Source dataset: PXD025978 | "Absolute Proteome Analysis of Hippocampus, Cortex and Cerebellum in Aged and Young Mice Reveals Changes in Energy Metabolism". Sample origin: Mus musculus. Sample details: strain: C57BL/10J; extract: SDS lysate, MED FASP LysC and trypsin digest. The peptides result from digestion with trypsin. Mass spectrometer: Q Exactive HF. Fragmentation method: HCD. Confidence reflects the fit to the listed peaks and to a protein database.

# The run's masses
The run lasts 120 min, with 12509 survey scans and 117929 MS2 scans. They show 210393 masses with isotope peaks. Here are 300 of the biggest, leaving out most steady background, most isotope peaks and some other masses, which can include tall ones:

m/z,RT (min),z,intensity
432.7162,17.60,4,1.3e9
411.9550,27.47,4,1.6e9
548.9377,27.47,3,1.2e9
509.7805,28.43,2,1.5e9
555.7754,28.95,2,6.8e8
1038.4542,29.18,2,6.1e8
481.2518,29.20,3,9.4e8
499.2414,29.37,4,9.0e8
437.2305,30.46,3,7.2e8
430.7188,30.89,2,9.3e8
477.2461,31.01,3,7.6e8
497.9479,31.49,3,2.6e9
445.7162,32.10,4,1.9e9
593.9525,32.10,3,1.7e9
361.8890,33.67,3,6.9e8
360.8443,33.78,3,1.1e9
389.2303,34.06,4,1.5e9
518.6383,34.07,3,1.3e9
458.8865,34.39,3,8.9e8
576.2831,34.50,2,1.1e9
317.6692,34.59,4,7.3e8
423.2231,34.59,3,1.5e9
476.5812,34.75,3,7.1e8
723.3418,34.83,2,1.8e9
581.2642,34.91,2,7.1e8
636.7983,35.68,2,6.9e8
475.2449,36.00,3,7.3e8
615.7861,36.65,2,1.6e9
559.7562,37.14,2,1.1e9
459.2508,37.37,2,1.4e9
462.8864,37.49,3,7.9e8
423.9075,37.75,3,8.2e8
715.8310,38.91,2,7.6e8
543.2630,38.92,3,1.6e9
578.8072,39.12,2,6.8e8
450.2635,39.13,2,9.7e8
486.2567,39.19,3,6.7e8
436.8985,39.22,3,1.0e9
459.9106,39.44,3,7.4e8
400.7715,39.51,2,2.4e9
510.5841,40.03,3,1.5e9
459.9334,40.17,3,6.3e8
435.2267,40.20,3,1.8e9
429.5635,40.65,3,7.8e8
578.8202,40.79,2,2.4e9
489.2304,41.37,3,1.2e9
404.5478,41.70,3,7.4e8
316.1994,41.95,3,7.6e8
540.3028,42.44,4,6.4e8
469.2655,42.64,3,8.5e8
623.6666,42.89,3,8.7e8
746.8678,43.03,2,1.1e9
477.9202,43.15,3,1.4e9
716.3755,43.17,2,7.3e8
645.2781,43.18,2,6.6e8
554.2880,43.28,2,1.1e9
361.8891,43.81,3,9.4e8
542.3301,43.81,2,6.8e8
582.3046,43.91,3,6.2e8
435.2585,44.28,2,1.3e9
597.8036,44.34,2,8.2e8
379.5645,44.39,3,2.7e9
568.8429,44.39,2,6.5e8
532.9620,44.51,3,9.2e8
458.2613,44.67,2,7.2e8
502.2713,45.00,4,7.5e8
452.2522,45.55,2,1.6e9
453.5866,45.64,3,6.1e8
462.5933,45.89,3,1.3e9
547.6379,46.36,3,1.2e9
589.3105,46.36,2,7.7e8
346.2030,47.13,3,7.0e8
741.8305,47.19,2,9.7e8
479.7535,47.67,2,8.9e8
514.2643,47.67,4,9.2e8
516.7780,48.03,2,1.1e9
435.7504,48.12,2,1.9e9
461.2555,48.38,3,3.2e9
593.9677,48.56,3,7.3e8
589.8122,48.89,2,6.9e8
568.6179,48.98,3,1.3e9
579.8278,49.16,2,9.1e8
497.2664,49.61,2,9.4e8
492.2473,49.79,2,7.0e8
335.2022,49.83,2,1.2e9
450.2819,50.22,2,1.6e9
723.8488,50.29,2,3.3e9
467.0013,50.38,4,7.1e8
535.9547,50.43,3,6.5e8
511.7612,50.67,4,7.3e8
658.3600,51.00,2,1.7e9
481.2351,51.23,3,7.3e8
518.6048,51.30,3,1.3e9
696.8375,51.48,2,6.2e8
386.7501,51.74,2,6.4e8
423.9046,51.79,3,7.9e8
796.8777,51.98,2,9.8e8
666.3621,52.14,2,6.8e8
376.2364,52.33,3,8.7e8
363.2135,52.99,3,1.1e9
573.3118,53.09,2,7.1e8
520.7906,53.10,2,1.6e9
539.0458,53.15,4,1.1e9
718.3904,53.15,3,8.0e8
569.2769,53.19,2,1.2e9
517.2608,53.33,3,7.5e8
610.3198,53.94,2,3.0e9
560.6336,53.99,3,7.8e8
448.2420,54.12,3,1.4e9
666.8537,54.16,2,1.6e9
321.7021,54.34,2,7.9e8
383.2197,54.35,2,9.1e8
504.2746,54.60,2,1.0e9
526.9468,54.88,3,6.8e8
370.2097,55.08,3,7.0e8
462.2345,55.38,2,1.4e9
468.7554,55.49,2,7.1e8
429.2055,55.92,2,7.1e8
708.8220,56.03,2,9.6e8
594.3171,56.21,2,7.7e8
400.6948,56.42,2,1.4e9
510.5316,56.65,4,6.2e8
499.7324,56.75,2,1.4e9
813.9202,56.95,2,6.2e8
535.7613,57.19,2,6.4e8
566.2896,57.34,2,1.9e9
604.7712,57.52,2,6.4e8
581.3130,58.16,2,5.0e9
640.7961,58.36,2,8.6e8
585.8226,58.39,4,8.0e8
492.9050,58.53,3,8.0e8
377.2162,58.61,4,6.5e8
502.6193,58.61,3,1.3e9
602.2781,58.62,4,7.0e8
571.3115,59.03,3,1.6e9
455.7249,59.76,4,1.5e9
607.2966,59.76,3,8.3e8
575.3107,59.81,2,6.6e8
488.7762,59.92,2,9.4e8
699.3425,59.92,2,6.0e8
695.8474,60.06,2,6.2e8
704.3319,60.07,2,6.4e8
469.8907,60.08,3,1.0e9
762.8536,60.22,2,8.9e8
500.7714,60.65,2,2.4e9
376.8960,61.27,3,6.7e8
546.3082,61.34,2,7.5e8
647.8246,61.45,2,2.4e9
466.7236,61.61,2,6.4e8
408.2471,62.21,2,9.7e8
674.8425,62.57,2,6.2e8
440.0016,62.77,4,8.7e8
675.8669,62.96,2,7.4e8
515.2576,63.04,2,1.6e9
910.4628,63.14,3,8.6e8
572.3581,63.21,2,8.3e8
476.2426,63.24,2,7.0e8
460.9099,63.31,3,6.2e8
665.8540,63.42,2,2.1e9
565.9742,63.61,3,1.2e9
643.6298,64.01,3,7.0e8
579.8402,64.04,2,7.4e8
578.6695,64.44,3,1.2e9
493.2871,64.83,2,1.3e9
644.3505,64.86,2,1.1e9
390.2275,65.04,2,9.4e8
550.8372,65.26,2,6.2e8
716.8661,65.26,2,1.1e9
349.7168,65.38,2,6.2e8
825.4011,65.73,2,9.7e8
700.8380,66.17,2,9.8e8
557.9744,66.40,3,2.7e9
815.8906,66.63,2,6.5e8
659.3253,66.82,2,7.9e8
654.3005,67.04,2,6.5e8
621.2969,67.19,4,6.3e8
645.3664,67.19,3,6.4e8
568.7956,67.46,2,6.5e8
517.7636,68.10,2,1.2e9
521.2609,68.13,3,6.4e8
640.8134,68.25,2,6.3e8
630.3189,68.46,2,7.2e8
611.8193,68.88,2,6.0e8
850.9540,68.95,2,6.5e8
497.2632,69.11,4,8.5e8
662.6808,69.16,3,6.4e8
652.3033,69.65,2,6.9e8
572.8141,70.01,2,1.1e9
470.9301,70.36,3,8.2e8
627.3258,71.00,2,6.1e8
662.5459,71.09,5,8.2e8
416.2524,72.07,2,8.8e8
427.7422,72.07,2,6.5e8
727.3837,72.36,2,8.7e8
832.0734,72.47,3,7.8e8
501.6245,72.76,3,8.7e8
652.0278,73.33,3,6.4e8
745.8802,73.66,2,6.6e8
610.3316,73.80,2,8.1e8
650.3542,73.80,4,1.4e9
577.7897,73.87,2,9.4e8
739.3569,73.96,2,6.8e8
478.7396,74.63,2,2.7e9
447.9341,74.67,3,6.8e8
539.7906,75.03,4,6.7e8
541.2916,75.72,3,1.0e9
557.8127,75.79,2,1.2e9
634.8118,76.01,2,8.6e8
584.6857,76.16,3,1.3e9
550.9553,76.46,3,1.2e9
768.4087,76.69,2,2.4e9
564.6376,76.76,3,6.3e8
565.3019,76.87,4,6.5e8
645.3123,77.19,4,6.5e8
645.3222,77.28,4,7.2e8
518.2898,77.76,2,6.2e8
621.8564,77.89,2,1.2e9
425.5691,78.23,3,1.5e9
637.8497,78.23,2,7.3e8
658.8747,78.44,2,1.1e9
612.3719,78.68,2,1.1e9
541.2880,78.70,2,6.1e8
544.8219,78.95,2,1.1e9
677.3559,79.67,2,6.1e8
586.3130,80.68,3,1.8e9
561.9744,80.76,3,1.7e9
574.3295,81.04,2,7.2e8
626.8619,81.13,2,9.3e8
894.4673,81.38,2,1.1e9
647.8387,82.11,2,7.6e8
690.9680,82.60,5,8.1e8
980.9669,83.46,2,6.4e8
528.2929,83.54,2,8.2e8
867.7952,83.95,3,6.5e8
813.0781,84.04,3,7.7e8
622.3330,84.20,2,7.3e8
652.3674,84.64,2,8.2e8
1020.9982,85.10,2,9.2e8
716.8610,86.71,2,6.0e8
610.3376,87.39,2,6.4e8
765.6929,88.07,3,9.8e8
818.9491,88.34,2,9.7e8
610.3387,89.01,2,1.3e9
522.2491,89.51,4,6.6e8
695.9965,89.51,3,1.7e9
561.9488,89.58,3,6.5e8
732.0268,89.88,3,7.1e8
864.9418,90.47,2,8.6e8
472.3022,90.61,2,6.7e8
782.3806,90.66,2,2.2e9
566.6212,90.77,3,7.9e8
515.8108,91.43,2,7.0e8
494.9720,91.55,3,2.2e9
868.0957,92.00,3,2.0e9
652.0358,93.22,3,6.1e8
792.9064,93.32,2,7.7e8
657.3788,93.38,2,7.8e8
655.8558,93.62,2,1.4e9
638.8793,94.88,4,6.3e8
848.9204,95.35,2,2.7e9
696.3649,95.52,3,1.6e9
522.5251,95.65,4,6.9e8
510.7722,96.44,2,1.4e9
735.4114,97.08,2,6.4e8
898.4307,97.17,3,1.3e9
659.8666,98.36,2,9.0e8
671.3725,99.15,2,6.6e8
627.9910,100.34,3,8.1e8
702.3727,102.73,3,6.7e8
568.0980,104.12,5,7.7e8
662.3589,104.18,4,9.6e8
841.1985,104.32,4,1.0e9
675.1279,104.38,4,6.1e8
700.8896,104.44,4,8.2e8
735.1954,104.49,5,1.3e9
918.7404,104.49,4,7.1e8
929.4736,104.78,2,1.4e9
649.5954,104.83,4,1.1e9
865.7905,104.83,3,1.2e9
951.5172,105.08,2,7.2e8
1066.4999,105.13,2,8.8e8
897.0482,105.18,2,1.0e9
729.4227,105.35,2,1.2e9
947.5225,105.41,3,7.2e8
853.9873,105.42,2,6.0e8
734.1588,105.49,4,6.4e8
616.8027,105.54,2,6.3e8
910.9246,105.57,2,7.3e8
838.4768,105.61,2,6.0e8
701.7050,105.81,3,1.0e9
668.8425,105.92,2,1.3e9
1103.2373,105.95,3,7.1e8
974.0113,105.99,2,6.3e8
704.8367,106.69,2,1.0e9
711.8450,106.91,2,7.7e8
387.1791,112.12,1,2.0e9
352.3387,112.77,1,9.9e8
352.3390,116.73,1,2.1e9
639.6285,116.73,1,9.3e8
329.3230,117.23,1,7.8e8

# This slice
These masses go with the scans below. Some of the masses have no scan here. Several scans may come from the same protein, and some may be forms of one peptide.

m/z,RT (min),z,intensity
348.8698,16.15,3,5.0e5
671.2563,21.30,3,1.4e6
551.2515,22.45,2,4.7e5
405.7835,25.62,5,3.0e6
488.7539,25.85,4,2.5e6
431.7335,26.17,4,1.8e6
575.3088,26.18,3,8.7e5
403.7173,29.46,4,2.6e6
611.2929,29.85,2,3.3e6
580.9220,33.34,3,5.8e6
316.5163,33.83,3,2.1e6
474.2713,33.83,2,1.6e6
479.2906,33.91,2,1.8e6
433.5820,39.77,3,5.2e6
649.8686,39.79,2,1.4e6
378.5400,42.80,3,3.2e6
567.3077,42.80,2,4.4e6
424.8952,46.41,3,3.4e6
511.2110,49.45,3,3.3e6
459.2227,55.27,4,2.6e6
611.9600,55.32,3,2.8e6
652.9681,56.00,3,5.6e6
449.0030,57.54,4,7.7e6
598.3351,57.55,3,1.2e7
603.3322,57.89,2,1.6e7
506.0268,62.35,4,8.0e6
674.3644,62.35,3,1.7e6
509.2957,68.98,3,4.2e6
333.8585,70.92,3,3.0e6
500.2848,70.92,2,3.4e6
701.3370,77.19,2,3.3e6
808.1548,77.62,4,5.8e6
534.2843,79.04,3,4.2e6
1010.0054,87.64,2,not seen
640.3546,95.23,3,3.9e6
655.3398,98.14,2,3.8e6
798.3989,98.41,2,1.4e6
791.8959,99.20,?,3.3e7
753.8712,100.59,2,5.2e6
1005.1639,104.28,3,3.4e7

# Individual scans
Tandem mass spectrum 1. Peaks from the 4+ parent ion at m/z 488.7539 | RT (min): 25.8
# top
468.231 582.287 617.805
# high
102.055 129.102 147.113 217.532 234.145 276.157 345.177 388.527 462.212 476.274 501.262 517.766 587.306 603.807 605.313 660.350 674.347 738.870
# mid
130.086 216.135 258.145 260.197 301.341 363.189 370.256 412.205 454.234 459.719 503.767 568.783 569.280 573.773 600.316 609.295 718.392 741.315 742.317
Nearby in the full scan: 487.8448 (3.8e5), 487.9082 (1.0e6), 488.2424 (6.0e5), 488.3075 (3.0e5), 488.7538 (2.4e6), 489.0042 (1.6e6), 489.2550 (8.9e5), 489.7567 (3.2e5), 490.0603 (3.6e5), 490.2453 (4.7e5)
Interpreted peaks: [(147.113, "y1"), (234.145, "y2"), (363.189, "y3"), (476.274, "y4"), (605.313, "y5"), (718.392, "y6"), (468.231, "b7 2+"), (517.766, "b8 2+"), (582.287, "b9 2+"), (388.527, "b9 3+"), (617.805, "b10 2+"), (412.205, "b10 3+"), (674.347, "b11 2+"), (738.870, "b12 2+"), (129.102, "y1-H2O"), (130.086, "y1-NH3"), (216.135, "y2-H2O"), (345.177, "y3-H2O"), (587.306, "y5-H2O"), (459.719, "b7-NH3 2+"), (573.773, "b9-NH3 2+"), (609.295, "b10-NH3 2+"), (102.055, "imm E")]
Peptide: NNERRQHVEAIELESK
Confidence in the match: 99%
Protein: a variant or close relative of Kinectin (Ktn1, Q61595)

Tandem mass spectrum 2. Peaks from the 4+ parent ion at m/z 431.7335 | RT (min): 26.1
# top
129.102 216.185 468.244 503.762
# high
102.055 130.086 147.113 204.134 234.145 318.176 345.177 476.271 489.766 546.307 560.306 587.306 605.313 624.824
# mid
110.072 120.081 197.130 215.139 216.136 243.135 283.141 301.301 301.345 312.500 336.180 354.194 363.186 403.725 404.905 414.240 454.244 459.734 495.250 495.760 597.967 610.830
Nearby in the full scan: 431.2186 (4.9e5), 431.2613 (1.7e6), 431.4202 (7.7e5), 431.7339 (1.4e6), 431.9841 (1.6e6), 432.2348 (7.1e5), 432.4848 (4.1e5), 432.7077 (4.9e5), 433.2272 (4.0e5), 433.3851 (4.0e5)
Relative to scan 1, the neutral mass is about 228.08 Da lighter. Recurring here: that scan's y1, y2, y3, y4 and y5. Moved by the same mass, divided by the ion's charge: scan 1's b7 2+ to 354.194 (b5 2+ here), b8 2+ to 403.725 (b6 2+ here), b9 2+ to 468.244 (b7 2+ here), b9 3+ to 312.500 (b7 3+ here), b10 2+ to 503.762 (b8 2+ here).
Interpreted peaks: [(147.113, "y1"), (234.145, "y2"), (363.186, "y3"), (476.271, "y4"), (605.313, "y5"), (459.734, "y8 2+"), (354.194, "b5 2+"), (403.725, "b6 2+"), (468.244, "b7 2+"), (312.500, "b7 3+"), (503.762, "b8 2+"), (336.180, "b8 3+"), (560.306, "b9 2+"), (624.824, "b10 2+"), (129.102, "y1-H2O"), (130.086, "y1-NH3"), (216.136, "y2-H2O"), (345.177, "y3-H2O"), (587.306, "y5-H2O"), (495.250, "b8-NH3 2+"), (102.055, "a1"), (215.139, "int(IE-CO)"), (243.135, "int(IE)"), (110.072, "imm H")]
Peptide: ERRQHVEAIELESK
Confidence in the match: 99%
Protein: Kinectin (Ktn1, Q61595)

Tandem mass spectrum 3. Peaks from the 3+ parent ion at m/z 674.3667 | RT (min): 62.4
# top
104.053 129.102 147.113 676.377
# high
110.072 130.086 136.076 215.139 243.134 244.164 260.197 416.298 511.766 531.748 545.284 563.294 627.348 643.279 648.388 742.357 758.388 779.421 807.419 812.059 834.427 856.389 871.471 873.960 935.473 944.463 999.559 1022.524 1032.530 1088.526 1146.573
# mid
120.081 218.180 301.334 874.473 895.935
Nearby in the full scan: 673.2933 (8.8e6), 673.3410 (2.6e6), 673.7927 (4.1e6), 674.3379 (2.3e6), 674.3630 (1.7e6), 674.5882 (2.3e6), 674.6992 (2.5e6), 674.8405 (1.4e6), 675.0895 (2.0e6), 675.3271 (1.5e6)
Interpreted peaks: [(147.113, "y1"), (1022.524, "y9"), (511.766, "y9 2+"), (627.348, "b5"), (758.388, "b6"), (871.471, "b7"), (999.559, "b8"), (873.960, "b15 2+"), (129.102, "y1-H2O"), (130.086, "y1-NH3"), (104.053, "imm M"), (110.072, "imm H")]
Peptide: REIIDMIKPDHVEGIQK
Confidence in the match: 90%
Protein: Kinectin (Ktn1, Q61595)
Probable co-eluting peptide: FRASTIMPSSSFHVNPTSSEDLRK, 4+, precursor 674.34. Ions: y3 416.298, b5 563.294, b6 676.377, b7 807.419, y7 834.427, y8 935.473, y9 1032.530, y10 1146.573

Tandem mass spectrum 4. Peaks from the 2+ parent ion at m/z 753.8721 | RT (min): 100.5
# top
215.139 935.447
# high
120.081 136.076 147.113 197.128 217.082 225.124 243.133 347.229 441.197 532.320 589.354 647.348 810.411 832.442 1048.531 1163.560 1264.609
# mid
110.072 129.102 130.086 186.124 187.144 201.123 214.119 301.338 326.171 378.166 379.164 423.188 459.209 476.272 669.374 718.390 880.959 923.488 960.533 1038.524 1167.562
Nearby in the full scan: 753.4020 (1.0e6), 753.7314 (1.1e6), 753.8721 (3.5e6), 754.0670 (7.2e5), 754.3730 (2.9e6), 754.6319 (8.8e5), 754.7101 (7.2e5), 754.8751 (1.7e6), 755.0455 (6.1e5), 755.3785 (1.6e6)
Interpreted peaks: [(147.113, "y1"), (347.229, "y3"), (476.272, "y4"), (589.354, "y5"), (718.390, "y6"), (832.442, "y7"), (935.447, "y8"), (1048.531, "y9"), (1163.560, "y10"), (1264.609, "y11"), (243.133, "b2"), (459.209, "b4"), (129.102, "y1-H2O"), (130.086, "y1-NH3"), (225.124, "b2-H2O"), (326.171, "b3-H2O"), (441.197, "b4-H2O"), (215.139, "a2"), (201.123, "int(SL)"), (217.082, "int(TD)")]
Peptide: EITDLCNELESLK
Confidence in the match: 99%
Protein: Kinectin (Ktn1, Q61595)

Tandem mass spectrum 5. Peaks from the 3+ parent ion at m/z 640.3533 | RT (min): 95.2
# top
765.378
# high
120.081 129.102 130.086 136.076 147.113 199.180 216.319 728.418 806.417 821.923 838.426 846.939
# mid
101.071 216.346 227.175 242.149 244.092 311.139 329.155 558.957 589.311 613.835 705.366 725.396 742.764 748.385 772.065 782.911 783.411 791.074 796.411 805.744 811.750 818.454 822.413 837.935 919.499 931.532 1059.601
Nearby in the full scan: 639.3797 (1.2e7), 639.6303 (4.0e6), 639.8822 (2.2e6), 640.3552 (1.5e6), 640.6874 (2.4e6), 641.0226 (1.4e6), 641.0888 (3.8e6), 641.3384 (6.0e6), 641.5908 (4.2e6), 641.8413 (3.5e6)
Interpreted peaks: [(147.113, "y1"), (705.366, "y6"), (818.454, "y7"), (931.532, "y8"), (1059.601, "y9"), (725.396, "y12 2+"), (782.911, "y13 2+"), (846.939, "y14 2+"), (227.175, "b2"), (129.102, "y1-H2O"), (130.086, "y1-NH3"), (837.935, "y14-H2O 2+"), (838.426, "y14-NH3 2+"), (199.180, "a2"), (101.071, "imm Q"), (136.076, "imm Y"), (783.411, "y13 2+ M+1")]
Peptide: ILQDYNLQILLREGCK
Confidence in the match: 99%
Protein: Vacuolar protein sorting-associated protein 41 homolog (Vps41, Q5KU39)

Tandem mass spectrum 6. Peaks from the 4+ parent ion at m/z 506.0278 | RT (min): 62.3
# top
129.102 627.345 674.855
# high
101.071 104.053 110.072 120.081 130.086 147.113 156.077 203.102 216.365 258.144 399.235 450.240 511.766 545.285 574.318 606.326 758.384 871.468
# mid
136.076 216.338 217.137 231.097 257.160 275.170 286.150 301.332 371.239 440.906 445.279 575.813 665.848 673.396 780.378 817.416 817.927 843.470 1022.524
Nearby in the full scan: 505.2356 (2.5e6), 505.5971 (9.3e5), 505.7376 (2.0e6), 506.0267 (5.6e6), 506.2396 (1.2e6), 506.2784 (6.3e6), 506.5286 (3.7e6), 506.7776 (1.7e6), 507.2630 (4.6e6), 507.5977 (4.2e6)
The same neutral mass as scan 3, at another charge and at about the same time. The peaks in common include that scan's b5, b6, b7, y1, y9 and y9 2+.
Interpreted peaks: [(147.113, "y1"), (275.170, "y2"), (445.279, "y4"), (574.318, "y5"), (1022.524, "y9"), (511.766, "y9 2+"), (575.813, "y10 2+"), (286.150, "b2"), (399.235, "b3"), (627.345, "b5"), (758.384, "b6"), (871.468, "b7"), (606.326, "b10 2+"), (674.855, "b11 2+"), (450.240, "b11 3+"), (817.416, "b14 2+"), (545.285, "b14 3+"), (129.102, "y1-H2O"), (130.086, "y1-NH3"), (257.160, "y2-H2O"), (258.144, "y2-NH3"), (665.848, "b11-H2O 2+"), (371.239, "a3"), (843.470, "a7"), (101.071, "imm Q"), (104.053, "imm M"), (110.072, "imm H")]
Peptide: REIIDMIKPDHVEGIQK
Confidence in the match: 99%
Protein: Kinectin (Ktn1, Q61595)

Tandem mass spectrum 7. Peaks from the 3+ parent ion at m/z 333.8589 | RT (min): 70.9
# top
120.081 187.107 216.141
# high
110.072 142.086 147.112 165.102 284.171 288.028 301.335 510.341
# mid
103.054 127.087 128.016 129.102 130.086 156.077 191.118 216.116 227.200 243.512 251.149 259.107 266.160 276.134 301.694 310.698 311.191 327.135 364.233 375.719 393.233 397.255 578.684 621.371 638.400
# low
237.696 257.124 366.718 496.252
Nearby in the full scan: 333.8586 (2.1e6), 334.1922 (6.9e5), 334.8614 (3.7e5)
Interpreted peaks: [(147.112, "y1"), (284.171, "y2"), (397.255, "y3"), (510.341, "y4"), (638.400, "y5"), (393.233, "y6 2+"), (129.102, "y1-H2O"), (130.086, "y1-NH3"), (266.160, "y2-H2O"), (621.371, "y5-NH3"), (311.191, "y5-NH3 2+"), (187.107, "a2"), (251.149, "int(IH)"), (276.134, "int(FQ)"), (364.233, "int(LIH)"), (110.072, "imm H"), (120.081, "imm F")]
Peptide: DVFQLIHK
Confidence in the match: 99%
Protein: Vacuolar protein sorting-associated protein 41 homolog (Vps41, Q5KU39)

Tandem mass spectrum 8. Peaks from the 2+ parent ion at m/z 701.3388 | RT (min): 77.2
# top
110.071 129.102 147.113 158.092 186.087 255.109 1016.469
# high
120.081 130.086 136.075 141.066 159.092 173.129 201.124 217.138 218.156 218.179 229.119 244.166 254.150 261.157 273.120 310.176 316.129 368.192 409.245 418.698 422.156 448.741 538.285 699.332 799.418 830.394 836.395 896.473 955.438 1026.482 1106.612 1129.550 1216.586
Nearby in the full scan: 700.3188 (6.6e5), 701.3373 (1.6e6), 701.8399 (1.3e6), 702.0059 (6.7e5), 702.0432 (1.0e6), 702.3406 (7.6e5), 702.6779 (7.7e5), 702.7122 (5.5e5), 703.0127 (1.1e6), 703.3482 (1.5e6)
Interpreted peaks: [(147.113, "y1"), (310.176, "y2"), (409.245, "y3"), (538.285, "y4"), (830.394, "y6"), (1016.469, "y7"), (1129.550, "y8"), (1216.586, "y9"), (186.087, "b2"), (273.120, "b3"), (129.102, "y1-H2O"), (130.086, "y1-NH3"), (255.109, "b3-H2O"), (368.192, "b4-H2O"), (158.092, "a2"), (173.129, "int(SL-CO)"), (201.124, "int(SL)"), (229.119, "int(EV)"), (316.129, "int(WE)"), (422.156, "int(EYE)"), (136.075, "imm Y"), (159.092, "imm W")]
Peptide: NASLWEYEVYK
Confidence in the match: 99%
Protein: Vacuolar protein sorting-associated protein 41 homolog (Vps41, Q5KU39)

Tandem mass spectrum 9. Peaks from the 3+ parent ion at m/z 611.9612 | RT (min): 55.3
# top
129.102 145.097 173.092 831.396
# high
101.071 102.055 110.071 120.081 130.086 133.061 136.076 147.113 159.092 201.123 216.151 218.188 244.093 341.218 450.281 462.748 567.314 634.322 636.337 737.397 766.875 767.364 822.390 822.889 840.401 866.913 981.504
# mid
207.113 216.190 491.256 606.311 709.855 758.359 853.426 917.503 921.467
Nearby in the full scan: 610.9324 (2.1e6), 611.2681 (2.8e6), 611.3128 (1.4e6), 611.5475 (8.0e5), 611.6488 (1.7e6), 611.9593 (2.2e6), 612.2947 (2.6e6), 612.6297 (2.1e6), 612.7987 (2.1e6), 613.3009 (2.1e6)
Interpreted peaks: [(147.113, "y1"), (450.281, "y3"), (737.397, "y6"), (840.401, "y7"), (709.855, "y11 2+"), (766.875, "y12 2+"), (831.396, "y13 2+"), (866.913, "y14 2+"), (173.092, "b2"), (129.102, "y1-H2O"), (130.086, "y1-NH3"), (822.390, "y7-H2O"), (758.359, "y12-NH3 2+"), (822.889, "y13-NH3 2+"), (145.097, "a2"), (244.093, "int(EN)"), (101.071, "imm Q"), (102.055, "imm E"), (120.081, "imm F")]
Peptide: TAENFRQFCTGEFRK
Confidence in the match: 99%
Protein: Peptidyl-prolyl cis-trans isomerase H (Ppih, Q9D868)

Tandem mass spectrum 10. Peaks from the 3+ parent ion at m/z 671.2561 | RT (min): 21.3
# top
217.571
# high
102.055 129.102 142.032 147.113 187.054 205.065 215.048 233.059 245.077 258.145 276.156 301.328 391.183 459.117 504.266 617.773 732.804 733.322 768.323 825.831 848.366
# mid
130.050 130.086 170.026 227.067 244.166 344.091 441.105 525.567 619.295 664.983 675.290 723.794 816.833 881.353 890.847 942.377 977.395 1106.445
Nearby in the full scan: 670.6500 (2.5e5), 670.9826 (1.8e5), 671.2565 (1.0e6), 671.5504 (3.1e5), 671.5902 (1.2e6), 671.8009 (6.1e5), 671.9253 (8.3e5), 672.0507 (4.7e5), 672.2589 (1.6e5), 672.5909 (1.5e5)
Interpreted peaks: [(147.113, "y1"), (276.156, "y2"), (391.183, "y3"), (504.266, "y4"), (619.295, "y5"), (848.366, "y7"), (1106.445, "y9"), (617.773, "y10 2+"), (675.290, "y11 2+"), (732.804, "y12 2+"), (768.323, "y13 2+"), (825.831, "y14 2+"), (233.059, "b2"), (129.102, "y1-H2O"), (130.086, "y1-NH3"), (258.145, "y2-H2O"), (723.794, "y12-H2O 2+"), (816.833, "y14-H2O 2+"), (881.353, "y15-H2O 2+"), (215.048, "b2-H2O"), (344.091, "b3-H2O"), (459.117, "b4-H2O"), (102.055, "a1"), (205.065, "a2"), (227.067, "int(ED-H2O)"), (245.077, "int(ED)")]
Peptide: ECEDADDKEEDNDIDEK
Confidence in the match: 99%
Protein: 17S U2 SnRNP complex component HTATSF1 (Htatsf1, Q8BGC0)

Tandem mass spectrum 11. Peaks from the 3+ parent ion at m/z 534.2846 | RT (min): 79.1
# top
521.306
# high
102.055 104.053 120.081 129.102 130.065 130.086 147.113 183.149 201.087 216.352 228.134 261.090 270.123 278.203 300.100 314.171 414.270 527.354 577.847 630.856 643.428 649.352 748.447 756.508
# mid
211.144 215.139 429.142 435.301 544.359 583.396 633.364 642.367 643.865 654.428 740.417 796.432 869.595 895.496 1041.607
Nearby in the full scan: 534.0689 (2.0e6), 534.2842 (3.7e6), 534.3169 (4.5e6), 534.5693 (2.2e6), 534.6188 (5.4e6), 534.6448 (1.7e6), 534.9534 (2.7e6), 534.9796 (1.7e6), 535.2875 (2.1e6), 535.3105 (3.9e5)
Interpreted peaks: [(147.113, "y1"), (1041.607, "y9"), (521.306, "y9 2+"), (577.847, "y10 2+"), (642.367, "y11 2+"), (129.102, "y1-H2O"), (130.086, "y1-NH3"), (215.139, "y4-NH3 2+"), (633.364, "y11-H2O 2+"), (300.100, "b3-H2O"), (429.142, "b4-H2O"), (102.055, "a1"), (104.053, "imm M")]
Peptide: EGMEIPNLRDSLVK
Confidence in the match: 90%
Protein: Vacuolar protein sorting-associated protein 41 homolog (Vps41, Q5KU39)
Probable co-eluting peptide: TLRVLASGDNNRIPVIGPLK, 4+, precursor 534.07. Ions: y4 414.270, y5 527.354, b5 583.396, b6 654.428

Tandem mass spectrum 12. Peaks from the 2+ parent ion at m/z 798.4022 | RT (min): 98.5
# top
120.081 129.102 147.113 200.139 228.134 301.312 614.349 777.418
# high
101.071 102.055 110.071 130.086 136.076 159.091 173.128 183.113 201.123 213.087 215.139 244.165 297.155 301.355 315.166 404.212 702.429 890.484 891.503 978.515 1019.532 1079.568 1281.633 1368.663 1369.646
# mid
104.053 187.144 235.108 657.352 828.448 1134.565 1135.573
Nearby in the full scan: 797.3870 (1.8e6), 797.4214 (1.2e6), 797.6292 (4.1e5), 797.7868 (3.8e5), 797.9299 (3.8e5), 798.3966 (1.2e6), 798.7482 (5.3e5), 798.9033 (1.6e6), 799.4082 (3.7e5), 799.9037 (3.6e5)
Interpreted peaks: [(147.113, "y1"), (404.212, "y4"), (614.349, "y6"), (777.418, "y7"), (1019.532, "y9"), (1134.565, "y10"), (1281.633, "y11"), (1368.663, "y12"), (228.134, "b2"), (315.166, "b3"), (129.102, "y1-H2O"), (130.086, "y1-NH3"), (297.155, "b3-H2O"), (200.139, "a2"), (173.128, "int(LS-CO)"), (183.113, "int(LS-H2O)"), (201.123, "int(LS)"), (235.108, "int(SF)"), (102.055, "imm E"), (120.081, "imm F"), (136.076, "imm Y"), (1135.573, "y10 M+1")]
Peptide: NLSFDELYPLGAEK
Confidence in the match: 99%
Protein: Protein ELYS (Ahctf1, Q8CJF7)

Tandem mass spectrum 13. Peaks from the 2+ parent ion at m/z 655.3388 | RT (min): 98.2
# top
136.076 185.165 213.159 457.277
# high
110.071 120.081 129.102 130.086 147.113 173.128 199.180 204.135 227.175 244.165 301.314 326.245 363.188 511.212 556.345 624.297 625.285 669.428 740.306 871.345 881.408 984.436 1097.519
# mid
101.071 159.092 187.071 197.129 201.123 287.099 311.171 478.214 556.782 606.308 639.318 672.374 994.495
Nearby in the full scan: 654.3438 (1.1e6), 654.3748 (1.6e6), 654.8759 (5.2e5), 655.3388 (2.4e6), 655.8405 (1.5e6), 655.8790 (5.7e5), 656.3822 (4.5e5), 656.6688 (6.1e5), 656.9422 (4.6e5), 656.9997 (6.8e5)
Interpreted peaks: [(147.113, "y1"), (363.188, "y3"), (478.214, "y4"), (625.285, "y5"), (740.306, "y6"), (871.345, "y7"), (984.436, "y8"), (1097.519, "y9"), (213.159, "b2"), (326.245, "b3"), (129.102, "y1-H2O"), (130.086, "y1-NH3"), (185.165, "a2"), (199.180, "int(LL-CO)"), (227.175, "int(LL)"), (120.081, "imm F")]
Peptide: IVLLMDFDSEK
Confidence in the match: 99%
Protein: Vacuolar protein sorting-associated protein 41 homolog (Vps41, Q5KU39)

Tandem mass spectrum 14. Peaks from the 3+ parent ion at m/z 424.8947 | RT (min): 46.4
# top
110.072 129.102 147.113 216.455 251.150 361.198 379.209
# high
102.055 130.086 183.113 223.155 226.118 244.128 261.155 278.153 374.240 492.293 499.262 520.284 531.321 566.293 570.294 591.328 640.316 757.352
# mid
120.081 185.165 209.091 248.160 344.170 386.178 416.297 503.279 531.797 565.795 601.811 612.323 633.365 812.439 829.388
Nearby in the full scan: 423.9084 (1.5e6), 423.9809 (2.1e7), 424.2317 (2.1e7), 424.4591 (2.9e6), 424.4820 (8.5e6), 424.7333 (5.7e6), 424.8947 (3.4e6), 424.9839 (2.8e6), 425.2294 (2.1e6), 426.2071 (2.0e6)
Interpreted peaks: [(147.113, "y1"), (278.153, "y2"), (520.284, "y4"), (633.365, "y5"), (640.316, "b7"), (129.102, "y1-H2O"), (130.086, "y1-NH3"), (612.323, "a7"), (102.055, "imm E")]
Peptide: NRGPGSAILEMK
Confidence in the match: 90%
Protein: Vacuolar protein sorting-associated protein 41 homolog (Vps41, Q5KU39)

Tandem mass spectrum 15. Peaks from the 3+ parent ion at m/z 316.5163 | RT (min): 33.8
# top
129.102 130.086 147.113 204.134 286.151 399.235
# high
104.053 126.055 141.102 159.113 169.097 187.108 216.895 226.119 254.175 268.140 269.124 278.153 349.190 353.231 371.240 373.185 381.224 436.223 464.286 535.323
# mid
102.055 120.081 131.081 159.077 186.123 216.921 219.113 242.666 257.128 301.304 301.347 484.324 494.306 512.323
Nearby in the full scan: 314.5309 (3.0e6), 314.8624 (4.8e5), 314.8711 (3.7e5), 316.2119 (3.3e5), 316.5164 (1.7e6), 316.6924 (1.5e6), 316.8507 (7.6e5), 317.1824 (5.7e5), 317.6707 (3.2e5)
Interpreted peaks: [(147.113, "y1"), (278.153, "y2"), (349.190, "y3"), (436.223, "y4"), (286.151, "b2"), (399.235, "b3"), (512.323, "b4"), (129.102, "y1-H2O"), (130.086, "y1-NH3"), (268.140, "b2-H2O"), (269.124, "b2-NH3"), (381.224, "b3-H2O"), (494.306, "b4-H2O"), (102.055, "a1"), (371.240, "a3"), (484.324, "a4"), (131.081, "int(SA-CO)"), (159.077, "int(SA)"), (104.053, "imm M")]
Peptide: ERLLSAMK
Confidence in the match: 99%
Protein: Kinectin (Ktn1, Q61595)

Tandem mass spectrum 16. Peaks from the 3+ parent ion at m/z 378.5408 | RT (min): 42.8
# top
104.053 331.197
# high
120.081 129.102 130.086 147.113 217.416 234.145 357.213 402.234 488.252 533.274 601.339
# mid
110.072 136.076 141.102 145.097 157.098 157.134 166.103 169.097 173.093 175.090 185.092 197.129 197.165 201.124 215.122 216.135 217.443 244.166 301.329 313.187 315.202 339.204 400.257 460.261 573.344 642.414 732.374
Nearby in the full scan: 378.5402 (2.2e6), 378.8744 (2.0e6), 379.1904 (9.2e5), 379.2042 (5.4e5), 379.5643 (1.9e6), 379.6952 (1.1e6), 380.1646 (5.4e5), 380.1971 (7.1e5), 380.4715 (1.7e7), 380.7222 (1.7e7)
Interpreted peaks: [(147.113, "y1"), (234.145, "y2"), (331.197, "y3"), (166.103, "y3 2+"), (402.234, "y4"), (533.274, "y5"), (357.213, "b3"), (488.252, "b4"), (601.339, "b5"), (732.374, "b6"), (129.102, "y1-H2O"), (130.086, "y1-NH3"), (216.135, "y2-H2O"), (313.187, "y3-H2O"), (157.098, "y3-H2O 2+"), (339.204, "b3-H2O"), (460.261, "a4"), (573.344, "a5"), (141.102, "int(AP-CO)"), (169.097, "int(AP)"), (185.092, "int(PS)"), (104.053, "imm M")]
Peptide: KVEMLMAPSK
Confidence in the match: 99%
Protein: Kinectin (Ktn1, Q61595)

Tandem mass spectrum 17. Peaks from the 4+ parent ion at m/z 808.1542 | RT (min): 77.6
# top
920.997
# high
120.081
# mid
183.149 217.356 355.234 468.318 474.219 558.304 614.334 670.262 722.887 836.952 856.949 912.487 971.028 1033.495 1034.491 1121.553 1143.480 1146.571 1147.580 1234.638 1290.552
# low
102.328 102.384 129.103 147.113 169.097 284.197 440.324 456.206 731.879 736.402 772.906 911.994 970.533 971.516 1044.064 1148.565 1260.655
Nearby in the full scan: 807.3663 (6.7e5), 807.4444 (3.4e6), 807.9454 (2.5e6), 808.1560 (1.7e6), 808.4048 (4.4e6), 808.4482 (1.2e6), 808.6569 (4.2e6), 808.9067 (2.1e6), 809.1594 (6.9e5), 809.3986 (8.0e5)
Interpreted peaks: [(147.113, "y1"), (731.879, "y13 2+"), (836.952, "y15 2+"), (558.304, "y15 3+"), (920.997, "y17 2+"), (614.334, "y17 3+"), (970.533, "y18 2+"), (1044.064, "y19 2+"), (474.219, "b5"), (1143.480, "b11"), (1290.552, "b12"), (129.103, "y1-H2O"), (911.994, "y17-H2O 2+"), (912.487, "y17-NH3 2+"), (456.206, "b5-H2O"), (169.097, "int(PA)"), (120.081, "imm F"), (971.028, "y18 2+ M+1")]
Peptide: LSDASPAEDEQFVPAPLNVAETSSSVRERK
Confidence in the match: 60%
Protein: a variant or close relative of Kinectin (Ktn1, Q61595), if the peptide is right

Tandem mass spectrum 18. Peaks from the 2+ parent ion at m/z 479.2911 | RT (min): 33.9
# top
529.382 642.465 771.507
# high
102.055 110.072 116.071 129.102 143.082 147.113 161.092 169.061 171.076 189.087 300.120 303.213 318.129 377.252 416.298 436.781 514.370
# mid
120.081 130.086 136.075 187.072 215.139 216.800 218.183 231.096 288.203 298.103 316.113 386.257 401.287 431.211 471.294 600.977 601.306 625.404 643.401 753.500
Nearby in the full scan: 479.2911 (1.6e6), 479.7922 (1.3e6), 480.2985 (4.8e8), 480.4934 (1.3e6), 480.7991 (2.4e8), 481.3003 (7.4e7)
Interpreted peaks: [(147.113, "y1"), (529.382, "y4"), (642.465, "y5"), (771.507, "y6"), (386.257, "y6 2+"), (187.072, "b2"), (316.113, "b3"), (129.102, "y1-H2O"), (130.086, "y1-NH3"), (753.500, "y6-H2O"), (377.252, "y6-H2O 2+"), (169.061, "b2-H2O"), (298.103, "b3-H2O"), (102.055, "a1")]
Peptide: EGEIRLLK
Confidence in the match: 95%
Protein: X-linked interleukin-1 receptor accessory protein-like 2 (Il1rapl2, Q9ERS6)

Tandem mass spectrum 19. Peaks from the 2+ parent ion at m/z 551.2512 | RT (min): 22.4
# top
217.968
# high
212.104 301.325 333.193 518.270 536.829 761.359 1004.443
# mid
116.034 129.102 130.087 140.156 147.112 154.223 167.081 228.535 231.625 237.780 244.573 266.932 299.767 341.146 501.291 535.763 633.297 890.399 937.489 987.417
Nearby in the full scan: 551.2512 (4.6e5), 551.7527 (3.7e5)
Interpreted peaks: [(147.112, "y1"), (333.193, "y2"), (518.270, "y4"), (633.297, "y5"), (761.359, "y7"), (890.399, "y8"), (1004.443, "y9"), (212.104, "b2"), (341.146, "b3"), (129.102, "y1-H2O"), (130.087, "y1-NH3"), (987.417, "y9-NH3")]
Peptide: PNEGADGQWK
Confidence in the match: 99%
Protein: SERPINE1 mRNA-binding protein 1 (Serbp1, Q9CY58)

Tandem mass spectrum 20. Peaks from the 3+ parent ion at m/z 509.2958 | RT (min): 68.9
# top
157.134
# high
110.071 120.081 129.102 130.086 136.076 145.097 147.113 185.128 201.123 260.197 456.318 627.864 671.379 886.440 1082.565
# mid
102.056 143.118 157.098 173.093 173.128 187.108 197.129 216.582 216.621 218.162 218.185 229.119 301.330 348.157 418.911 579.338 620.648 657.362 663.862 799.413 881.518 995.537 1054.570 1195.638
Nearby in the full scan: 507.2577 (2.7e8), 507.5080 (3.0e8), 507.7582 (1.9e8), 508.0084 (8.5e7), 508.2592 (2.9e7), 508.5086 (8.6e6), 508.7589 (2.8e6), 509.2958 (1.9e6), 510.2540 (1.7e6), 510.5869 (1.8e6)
Interpreted peaks: [(147.113, "y1"), (260.197, "y2"), (456.318, "y4"), (881.518, "y8"), (579.338, "y10 2+"), (627.864, "y11 2+"), (418.911, "y11 3+"), (671.379, "y12 2+"), (185.128, "b2"), (129.102, "y1-H2O"), (130.086, "y1-NH3"), (157.134, "a2"), (173.128, "int(IS-CO)"), (197.129, "int(PV)"), (201.123, "int(IS)"), (348.157, "int(SPY)"), (136.076, "imm Y")]
Peptide: AISPYLPRGDPVLK
Confidence in the match: 99%
Protein: Vacuolar protein sorting-associated protein 41 homolog (Vps41, Q5KU39)

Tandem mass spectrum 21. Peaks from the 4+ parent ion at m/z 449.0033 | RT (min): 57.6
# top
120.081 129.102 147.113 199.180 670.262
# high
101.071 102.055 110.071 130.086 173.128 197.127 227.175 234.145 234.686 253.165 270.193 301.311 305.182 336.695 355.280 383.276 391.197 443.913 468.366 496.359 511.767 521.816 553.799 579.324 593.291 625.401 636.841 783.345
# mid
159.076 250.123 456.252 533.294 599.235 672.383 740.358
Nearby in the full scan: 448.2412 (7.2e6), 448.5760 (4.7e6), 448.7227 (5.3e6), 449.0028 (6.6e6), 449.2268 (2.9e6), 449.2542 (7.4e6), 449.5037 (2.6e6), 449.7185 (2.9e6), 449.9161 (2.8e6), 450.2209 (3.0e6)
Interpreted peaks: [(147.113, "y1"), (234.145, "y2"), (305.182, "y3"), (533.294, "y5"), (456.252, "y8 2+"), (270.193, "b2"), (383.276, "b3"), (496.359, "b4"), (625.401, "b5"), (129.102, "y1-H2O"), (130.086, "y1-NH3"), (391.197, "y7-NH3 2+"), (511.767, "y9-NH3 2+"), (253.165, "b2-NH3"), (355.280, "a3"), (468.366, "a4"), (101.071, "imm Q"), (102.055, "imm E"), (110.071, "imm H")]
Peptide: IRLLEEQLQHEVASK
Confidence in the match: 99%
Protein: Kinectin (Ktn1, Q61595)

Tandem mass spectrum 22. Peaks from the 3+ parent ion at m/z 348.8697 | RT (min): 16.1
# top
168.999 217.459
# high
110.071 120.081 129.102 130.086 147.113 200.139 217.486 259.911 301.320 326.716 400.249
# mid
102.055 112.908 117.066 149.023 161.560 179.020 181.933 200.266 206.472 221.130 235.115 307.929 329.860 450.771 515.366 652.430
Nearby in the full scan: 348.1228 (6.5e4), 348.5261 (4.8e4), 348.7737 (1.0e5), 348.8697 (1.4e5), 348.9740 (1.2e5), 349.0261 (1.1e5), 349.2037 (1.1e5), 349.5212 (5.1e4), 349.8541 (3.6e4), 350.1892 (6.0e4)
Interpreted peaks: [(147.113, "y1"), (515.366, "y4"), (652.430, "y5"), (326.716, "y5 2+"), (400.249, "y6 2+"), (450.771, "y7 2+"), (329.860, "y8 3+"), (129.102, "y1-H2O"), (130.086, "y1-NH3"), (117.066, "a2"), (110.071, "imm H"), (120.081, "imm F")]
Peptide: GSTFHRVIK
Confidence in the match: 99%
Protein: Peptidyl-prolyl cis-trans isomerase H (Ppih, Q9D868)

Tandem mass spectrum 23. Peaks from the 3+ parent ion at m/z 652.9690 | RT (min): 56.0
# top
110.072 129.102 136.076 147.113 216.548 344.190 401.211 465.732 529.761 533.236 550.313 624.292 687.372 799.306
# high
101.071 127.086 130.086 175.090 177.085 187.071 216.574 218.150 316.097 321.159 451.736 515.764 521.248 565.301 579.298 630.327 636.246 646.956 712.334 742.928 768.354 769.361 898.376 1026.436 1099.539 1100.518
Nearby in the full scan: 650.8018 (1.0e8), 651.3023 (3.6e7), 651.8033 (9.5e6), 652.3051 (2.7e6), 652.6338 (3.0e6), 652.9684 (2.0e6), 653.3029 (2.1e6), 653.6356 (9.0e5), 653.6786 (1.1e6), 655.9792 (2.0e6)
Interpreted peaks: [(147.113, "y1"), (218.150, "y2"), (321.159, "y3"), (533.236, "y5"), (636.246, "y6"), (799.306, "y7"), (898.376, "y8"), (1026.436, "y9"), (550.313, "b4"), (687.372, "b5"), (344.190, "b5 2+"), (401.211, "b6 2+"), (465.732, "b7 2+"), (529.761, "b8 2+"), (579.298, "b9 2+"), (712.334, "b11 2+"), (129.102, "y1-H2O"), (130.086, "y1-NH3"), (521.248, "b8-NH3 2+"), (646.956, "p-NH3 3+"), (316.097, "int(CPD)"), (101.071, "imm Q"), (110.072, "imm H"), (136.076, "imm Y")]
Peptide: RFVFHNEQVYCPDCAK as its M+1 isotope
Confidence in the match: 99%
Protein: Four and a half LIM domains protein 1 (Fhl1, P97447)

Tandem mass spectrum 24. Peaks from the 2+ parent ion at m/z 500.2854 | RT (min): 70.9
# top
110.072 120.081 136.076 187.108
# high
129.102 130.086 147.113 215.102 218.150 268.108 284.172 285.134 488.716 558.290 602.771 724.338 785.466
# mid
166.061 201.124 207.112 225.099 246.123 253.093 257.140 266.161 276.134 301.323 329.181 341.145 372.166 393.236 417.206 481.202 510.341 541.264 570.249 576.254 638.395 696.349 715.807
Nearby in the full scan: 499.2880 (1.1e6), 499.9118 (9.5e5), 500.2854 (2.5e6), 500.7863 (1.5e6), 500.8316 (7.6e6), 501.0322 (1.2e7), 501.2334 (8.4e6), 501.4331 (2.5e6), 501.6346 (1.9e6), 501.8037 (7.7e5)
Same neutral mass as scan 7, at another charge and at about the same time. The peaks in common include scan 7's y1, y2, y4, y5 and y6 2+.
Interpreted peaks: [(147.113, "y1"), (284.172, "y2"), (510.341, "y4"), (638.395, "y5"), (785.466, "y6"), (393.236, "y6 2+"), (215.102, "b2"), (129.102, "y1-H2O"), (130.086, "y1-NH3"), (266.161, "y2-H2O"), (187.108, "a2"), (276.134, "int(FQ)"), (110.072, "imm H"), (120.081, "imm F")]
Peptide: DVFQLIHK
Confidence in the match: 99%
Protein: Vacuolar protein sorting-associated protein 41 homolog (Vps41, Q5KU39)

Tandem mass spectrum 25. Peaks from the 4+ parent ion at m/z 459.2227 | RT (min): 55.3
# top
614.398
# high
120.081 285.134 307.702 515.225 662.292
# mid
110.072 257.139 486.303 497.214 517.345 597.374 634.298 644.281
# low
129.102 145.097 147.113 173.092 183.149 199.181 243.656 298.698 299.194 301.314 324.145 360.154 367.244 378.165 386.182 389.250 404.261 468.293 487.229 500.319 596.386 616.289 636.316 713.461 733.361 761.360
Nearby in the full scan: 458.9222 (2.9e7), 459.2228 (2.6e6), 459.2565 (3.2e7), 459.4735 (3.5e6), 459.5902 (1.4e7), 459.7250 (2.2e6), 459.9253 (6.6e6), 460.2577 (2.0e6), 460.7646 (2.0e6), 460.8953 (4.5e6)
Interpreted peaks: [(147.113, "y1"), (636.316, "y10 2+"), (173.092, "b2"), (129.102, "y1-H2O"), (145.097, "a2"), (120.081, "imm F")]
Peptide: TAENFRQFCTGEFRK
Confidence in the match: 60%
Protein: Peptidyl-prolyl cis-trans isomerase H (Ppih, Q9D868), if the peptide is right
Probable co-eluting peptide: HFTEFVPLRTK, 3+, precursor 458.92. Ions: b2 285.134, b3 386.182, y3 404.261, b4 515.225, y4 517.345, y5 614.398, b5 662.292, b6 761.360

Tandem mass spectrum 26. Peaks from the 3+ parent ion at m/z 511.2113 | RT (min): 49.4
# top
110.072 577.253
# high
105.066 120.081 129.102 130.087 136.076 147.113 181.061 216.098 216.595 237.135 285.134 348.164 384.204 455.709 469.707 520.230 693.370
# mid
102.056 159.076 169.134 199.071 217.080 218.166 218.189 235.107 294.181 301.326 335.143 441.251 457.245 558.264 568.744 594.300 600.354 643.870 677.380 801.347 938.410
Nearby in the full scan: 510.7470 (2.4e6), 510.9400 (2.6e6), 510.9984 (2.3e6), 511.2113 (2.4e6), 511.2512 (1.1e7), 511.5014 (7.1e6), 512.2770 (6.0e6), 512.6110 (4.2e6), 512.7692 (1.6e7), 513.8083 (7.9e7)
Interpreted peaks: [(147.113, "y1"), (129.102, "y1-H2O"), (130.087, "y1-NH3"), (159.076, "a2"), (102.056, "imm E"), (110.072, "imm H"), (120.081, "imm F"), (136.076, "imm Y")]
Peptide: GEDFYCVTCHETK
Confidence in the match: 60%
Protein: Four and a half LIM domains protein 1 (Fhl1, P97447), if the peptide is right

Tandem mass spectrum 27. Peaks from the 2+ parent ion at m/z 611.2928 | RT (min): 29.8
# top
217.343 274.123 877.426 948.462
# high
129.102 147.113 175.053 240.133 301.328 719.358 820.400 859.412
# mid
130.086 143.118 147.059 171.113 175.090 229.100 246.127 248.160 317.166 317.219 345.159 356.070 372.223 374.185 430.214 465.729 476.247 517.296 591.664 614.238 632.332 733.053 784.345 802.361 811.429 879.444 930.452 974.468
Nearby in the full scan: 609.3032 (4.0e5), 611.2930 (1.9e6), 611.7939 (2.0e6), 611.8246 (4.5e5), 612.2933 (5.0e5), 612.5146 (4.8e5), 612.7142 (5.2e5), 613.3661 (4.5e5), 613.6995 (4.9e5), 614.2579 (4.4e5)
Interpreted peaks: [(147.113, "y1"), (317.219, "y3"), (517.296, "y5"), (719.358, "y7"), (820.400, "y8"), (877.426, "y9"), (948.462, "y10"), (175.053, "b2"), (274.123, "b3"), (345.159, "b4"), (129.102, "y1-H2O"), (130.086, "y1-NH3"), (859.412, "y9-H2O"), (430.214, "y9-H2O 2+"), (930.452, "y10-H2O"), (465.729, "y10-H2O 2+"), (147.059, "a2"), (246.127, "a3"), (317.166, "a4"), (143.118, "int(VA-CO)"), (171.113, "int(VA)")]
Peptide: ACVAGTSDAEAVK
Confidence in the match: 99%
Protein: Kinectin (Ktn1, Q61595)

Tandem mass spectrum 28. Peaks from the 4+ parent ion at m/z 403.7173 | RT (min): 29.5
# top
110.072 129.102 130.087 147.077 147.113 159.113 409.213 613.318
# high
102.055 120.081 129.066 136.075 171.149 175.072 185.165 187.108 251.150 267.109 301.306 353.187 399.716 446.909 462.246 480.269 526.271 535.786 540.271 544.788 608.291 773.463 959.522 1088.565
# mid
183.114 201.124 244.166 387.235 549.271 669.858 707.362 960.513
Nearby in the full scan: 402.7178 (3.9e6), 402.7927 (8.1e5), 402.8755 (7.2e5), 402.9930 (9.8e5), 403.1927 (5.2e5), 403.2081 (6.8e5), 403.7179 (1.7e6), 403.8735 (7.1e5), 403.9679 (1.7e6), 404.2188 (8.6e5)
Interpreted peaks: [(147.113, "y1"), (773.463, "y7"), (387.235, "y7 2+"), (959.522, "y9"), (480.269, "y9 2+"), (1088.565, "y10"), (544.788, "y10 2+"), (613.318, "y11 2+"), (409.213, "y11 3+"), (669.858, "y12 2+"), (446.909, "y12 3+"), (175.072, "b2"), (129.102, "y1-H2O"), (130.087, "y1-NH3"), (535.786, "y10-H2O 2+"), (147.077, "a2"), (159.113, "int(SV-CO)"), (187.108, "int(SV)"), (251.150, "int(LH)"), (267.109, "int(HE)"), (102.055, "imm E"), (110.072, "imm H")]
Peptide: SSVLHEGEGNIRSVK
Confidence in the match: 99%
Protein: Vacuolar protein sorting-associated protein 41 homolog (Vps41, Q5KU39)

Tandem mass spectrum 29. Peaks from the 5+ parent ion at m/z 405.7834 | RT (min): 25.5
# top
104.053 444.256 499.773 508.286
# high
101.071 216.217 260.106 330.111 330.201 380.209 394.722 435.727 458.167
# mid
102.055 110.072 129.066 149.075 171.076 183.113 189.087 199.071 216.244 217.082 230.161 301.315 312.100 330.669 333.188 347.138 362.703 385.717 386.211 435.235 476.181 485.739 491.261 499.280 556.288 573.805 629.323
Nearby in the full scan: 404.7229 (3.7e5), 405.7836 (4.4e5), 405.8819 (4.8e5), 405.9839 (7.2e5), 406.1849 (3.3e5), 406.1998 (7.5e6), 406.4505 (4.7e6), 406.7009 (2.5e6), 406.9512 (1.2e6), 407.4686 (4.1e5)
Interpreted peaks: [(362.703, "y5 2+"), (485.739, "y7 2+"), (217.082, "b2"), (199.071, "b2-H2O"), (189.087, "a2"), (102.055, "imm E"), (104.053, "imm M"), (110.072, "imm H")]
Peptide: SEEAHAEDSVMDHHFRK
Confidence in the match: 35%
Protein: SERPINE1 mRNA-binding protein 1 (Serbp1, Q9CY58), if the peptide is right

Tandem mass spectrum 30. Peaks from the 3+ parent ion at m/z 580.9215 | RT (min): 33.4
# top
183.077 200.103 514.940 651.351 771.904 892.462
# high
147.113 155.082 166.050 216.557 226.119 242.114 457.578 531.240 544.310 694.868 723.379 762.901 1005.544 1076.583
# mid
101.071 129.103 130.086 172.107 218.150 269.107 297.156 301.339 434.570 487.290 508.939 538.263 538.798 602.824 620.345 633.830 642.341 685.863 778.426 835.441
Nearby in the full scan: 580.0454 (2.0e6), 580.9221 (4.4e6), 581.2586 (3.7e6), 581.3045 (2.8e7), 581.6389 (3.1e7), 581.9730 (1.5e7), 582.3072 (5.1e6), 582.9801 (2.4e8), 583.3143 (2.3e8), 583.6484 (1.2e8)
Interpreted peaks: [(147.113, "y1"), (269.107, "b2"), (129.103, "y1-H2O"), (130.086, "y1-NH3"), (101.071, "imm Q")]
Peptide: MHASYQETQQMQMK
Confidence in the match: 60%
Protein: Kinectin (Ktn1, Q61595), if the peptide is right
Probable co-eluting peptide: AQPGSPQALGGPHGPATAK, 3+, precursor 581.30. Ions: b2 200.103, y2 218.150, b3 297.156, y5 487.290, b6 538.263, y6 544.310, y8 778.426, y9 835.441, y10 892.462, y11 1005.544, y12 1076.583

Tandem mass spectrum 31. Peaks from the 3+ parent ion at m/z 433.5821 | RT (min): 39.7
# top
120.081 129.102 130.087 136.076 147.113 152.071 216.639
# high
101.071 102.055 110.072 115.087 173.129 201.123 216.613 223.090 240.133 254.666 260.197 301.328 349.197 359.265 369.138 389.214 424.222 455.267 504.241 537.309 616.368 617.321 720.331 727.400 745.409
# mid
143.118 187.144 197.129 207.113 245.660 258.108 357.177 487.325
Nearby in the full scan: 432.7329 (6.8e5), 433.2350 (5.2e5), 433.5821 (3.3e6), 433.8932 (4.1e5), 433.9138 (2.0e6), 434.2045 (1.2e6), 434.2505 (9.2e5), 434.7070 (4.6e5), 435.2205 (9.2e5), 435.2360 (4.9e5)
Interpreted peaks: [(147.113, "y1"), (260.197, "y2"), (359.265, "y3"), (487.325, "y4"), (616.368, "y5"), (745.409, "y6"), (129.102, "y1-H2O"), (130.087, "y1-NH3"), (727.400, "y6-H2O"), (240.133, "b2-NH3"), (120.081, "b2-H2O 2+"), (424.222, "b4-NH3"), (537.309, "b5-NH3"), (101.071, "a1"), (357.177, "int(EQV)"), (102.055, "imm E")]
Peptide: QKPSLEEQVIK
Confidence in the match: 99%
Protein: Kinectin (Ktn1, Q61595)

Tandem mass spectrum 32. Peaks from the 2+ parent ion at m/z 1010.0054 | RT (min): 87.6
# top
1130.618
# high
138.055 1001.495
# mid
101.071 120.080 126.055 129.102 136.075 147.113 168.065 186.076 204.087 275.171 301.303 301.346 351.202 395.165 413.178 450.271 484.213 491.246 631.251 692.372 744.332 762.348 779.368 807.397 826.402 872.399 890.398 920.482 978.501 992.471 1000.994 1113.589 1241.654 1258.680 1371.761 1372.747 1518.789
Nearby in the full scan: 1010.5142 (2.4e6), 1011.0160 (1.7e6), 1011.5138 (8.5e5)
Interpreted peaks: [(147.113, "y1"), (275.171, "y2"), (491.246, "y4"), (992.471, "y8"), (129.102, "y1-H2O"), (101.071, "a1"), (1000.994, "p-H2O 2+"), (1001.495, "p-NH3 2+")]
Peptide: QQLEQRLMQLMESEQK
Confidence in the match: 90%
Protein: Kinectin (Ktn1, Q61595)

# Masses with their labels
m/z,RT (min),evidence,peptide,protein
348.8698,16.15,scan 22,GSTFHRVIK,Ppih
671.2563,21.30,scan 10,ECEDADDKEEDNDIDEK,Htatsf1
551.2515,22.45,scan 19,PNEGADGQWK,Serbp1
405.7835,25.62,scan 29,SEEAHAEDSVMDHHFRK (only a guess),"Serbp1, if the peptide is right"
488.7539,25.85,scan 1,NNERRQHVEAIELESK,a variant or close relative of Ktn1
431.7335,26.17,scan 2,ERRQHVEAIELESK,Ktn1
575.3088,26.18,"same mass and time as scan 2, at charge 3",ERRQHVEAIELESK,Ktn1
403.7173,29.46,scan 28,SSVLHEGEGNIRSVK,Vps41
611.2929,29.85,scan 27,ACVAGTSDAEAVK,Ktn1
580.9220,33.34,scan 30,MHASYQETQQMQMK (uncertain),"Ktn1, if the peptide is right"
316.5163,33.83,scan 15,ERLLSAMK,Ktn1
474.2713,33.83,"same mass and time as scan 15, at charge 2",ERLLSAMK,Ktn1
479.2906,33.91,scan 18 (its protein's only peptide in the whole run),EGEIRLLK,Il1rapl2 (rests on one peptide)
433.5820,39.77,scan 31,QKPSLEEQVIK,Ktn1
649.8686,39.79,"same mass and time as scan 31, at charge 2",QKPSLEEQVIK,Ktn1
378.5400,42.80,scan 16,KVEMLMAPSK,Ktn1
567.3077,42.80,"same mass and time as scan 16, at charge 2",KVEMLMAPSK,Ktn1
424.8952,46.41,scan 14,NRGPGSAILEMK,Vps41
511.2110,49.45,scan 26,GEDFYCVTCHETK (uncertain),"Fhl1, if the peptide is right"
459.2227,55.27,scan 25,TAENFRQFCTGEFRK (uncertain),"Ppih, if the peptide is right"
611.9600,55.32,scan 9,TAENFRQFCTGEFRK,Ppih
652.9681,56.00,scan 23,RFVFHNEQVYCPDCAK as its M+1 isotope,Fhl1
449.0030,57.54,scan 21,IRLLEEQLQHEVASK,Ktn1
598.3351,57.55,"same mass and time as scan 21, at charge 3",IRLLEEQLQHEVASK,Ktn1
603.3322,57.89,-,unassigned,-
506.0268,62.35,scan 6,REIIDMIKPDHVEGIQK,Ktn1
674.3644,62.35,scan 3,REIIDMIKPDHVEGIQK,Ktn1
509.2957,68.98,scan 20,AISPYLPRGDPVLK,Vps41
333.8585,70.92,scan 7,DVFQLIHK,Vps41
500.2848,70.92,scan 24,DVFQLIHK,Vps41
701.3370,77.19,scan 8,NASLWEYEVYK,Vps41
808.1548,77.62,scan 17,LSDASPAEDEQFVPAPLNVAETSSSVRERK (uncertain),"a variant or close relative of Ktn1, if the peptide is right"
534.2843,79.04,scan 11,EGMEIPNLRDSLVK,Vps41
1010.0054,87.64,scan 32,QQLEQRLMQLMESEQK,Ktn1
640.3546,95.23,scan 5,ILQDYNLQILLREGCK,Vps41
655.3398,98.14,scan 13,IVLLMDFDSEK,Vps41
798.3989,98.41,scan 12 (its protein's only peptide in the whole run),NLSFDELYPLGAEK,Ahctf1 (rests on one peptide)
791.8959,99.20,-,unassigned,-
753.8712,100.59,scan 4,EITDLCNELESLK,Ktn1
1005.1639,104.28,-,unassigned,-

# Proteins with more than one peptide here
- Scans 1, 2, 3, 4, 6, 15, 16, 21, 27, 31 and 32: 10 peptides of Kinectin (Ktn1, Q61595) or of its close relatives. Scans 17 and 30 may belong here too.
- Scans 5, 7, 8, 11, 13, 14, 20, 24 and 28: 8 peptides of Vacuolar protein sorting-associated protein 41 homolog (Vps41, Q5KU39). These scans cover residues 163-177, 424-434, 443-456, 537-544, 555-565, 731-760 and 841-852 of its 853 residues.
- Scans 9 and 22: 2 peptides of Peptidyl-prolyl cis-trans isomerase H (Ppih, Q9D868). These scans cover residues 39-53 and 62-70 of its 188 residues. Scan 25 may belong here too.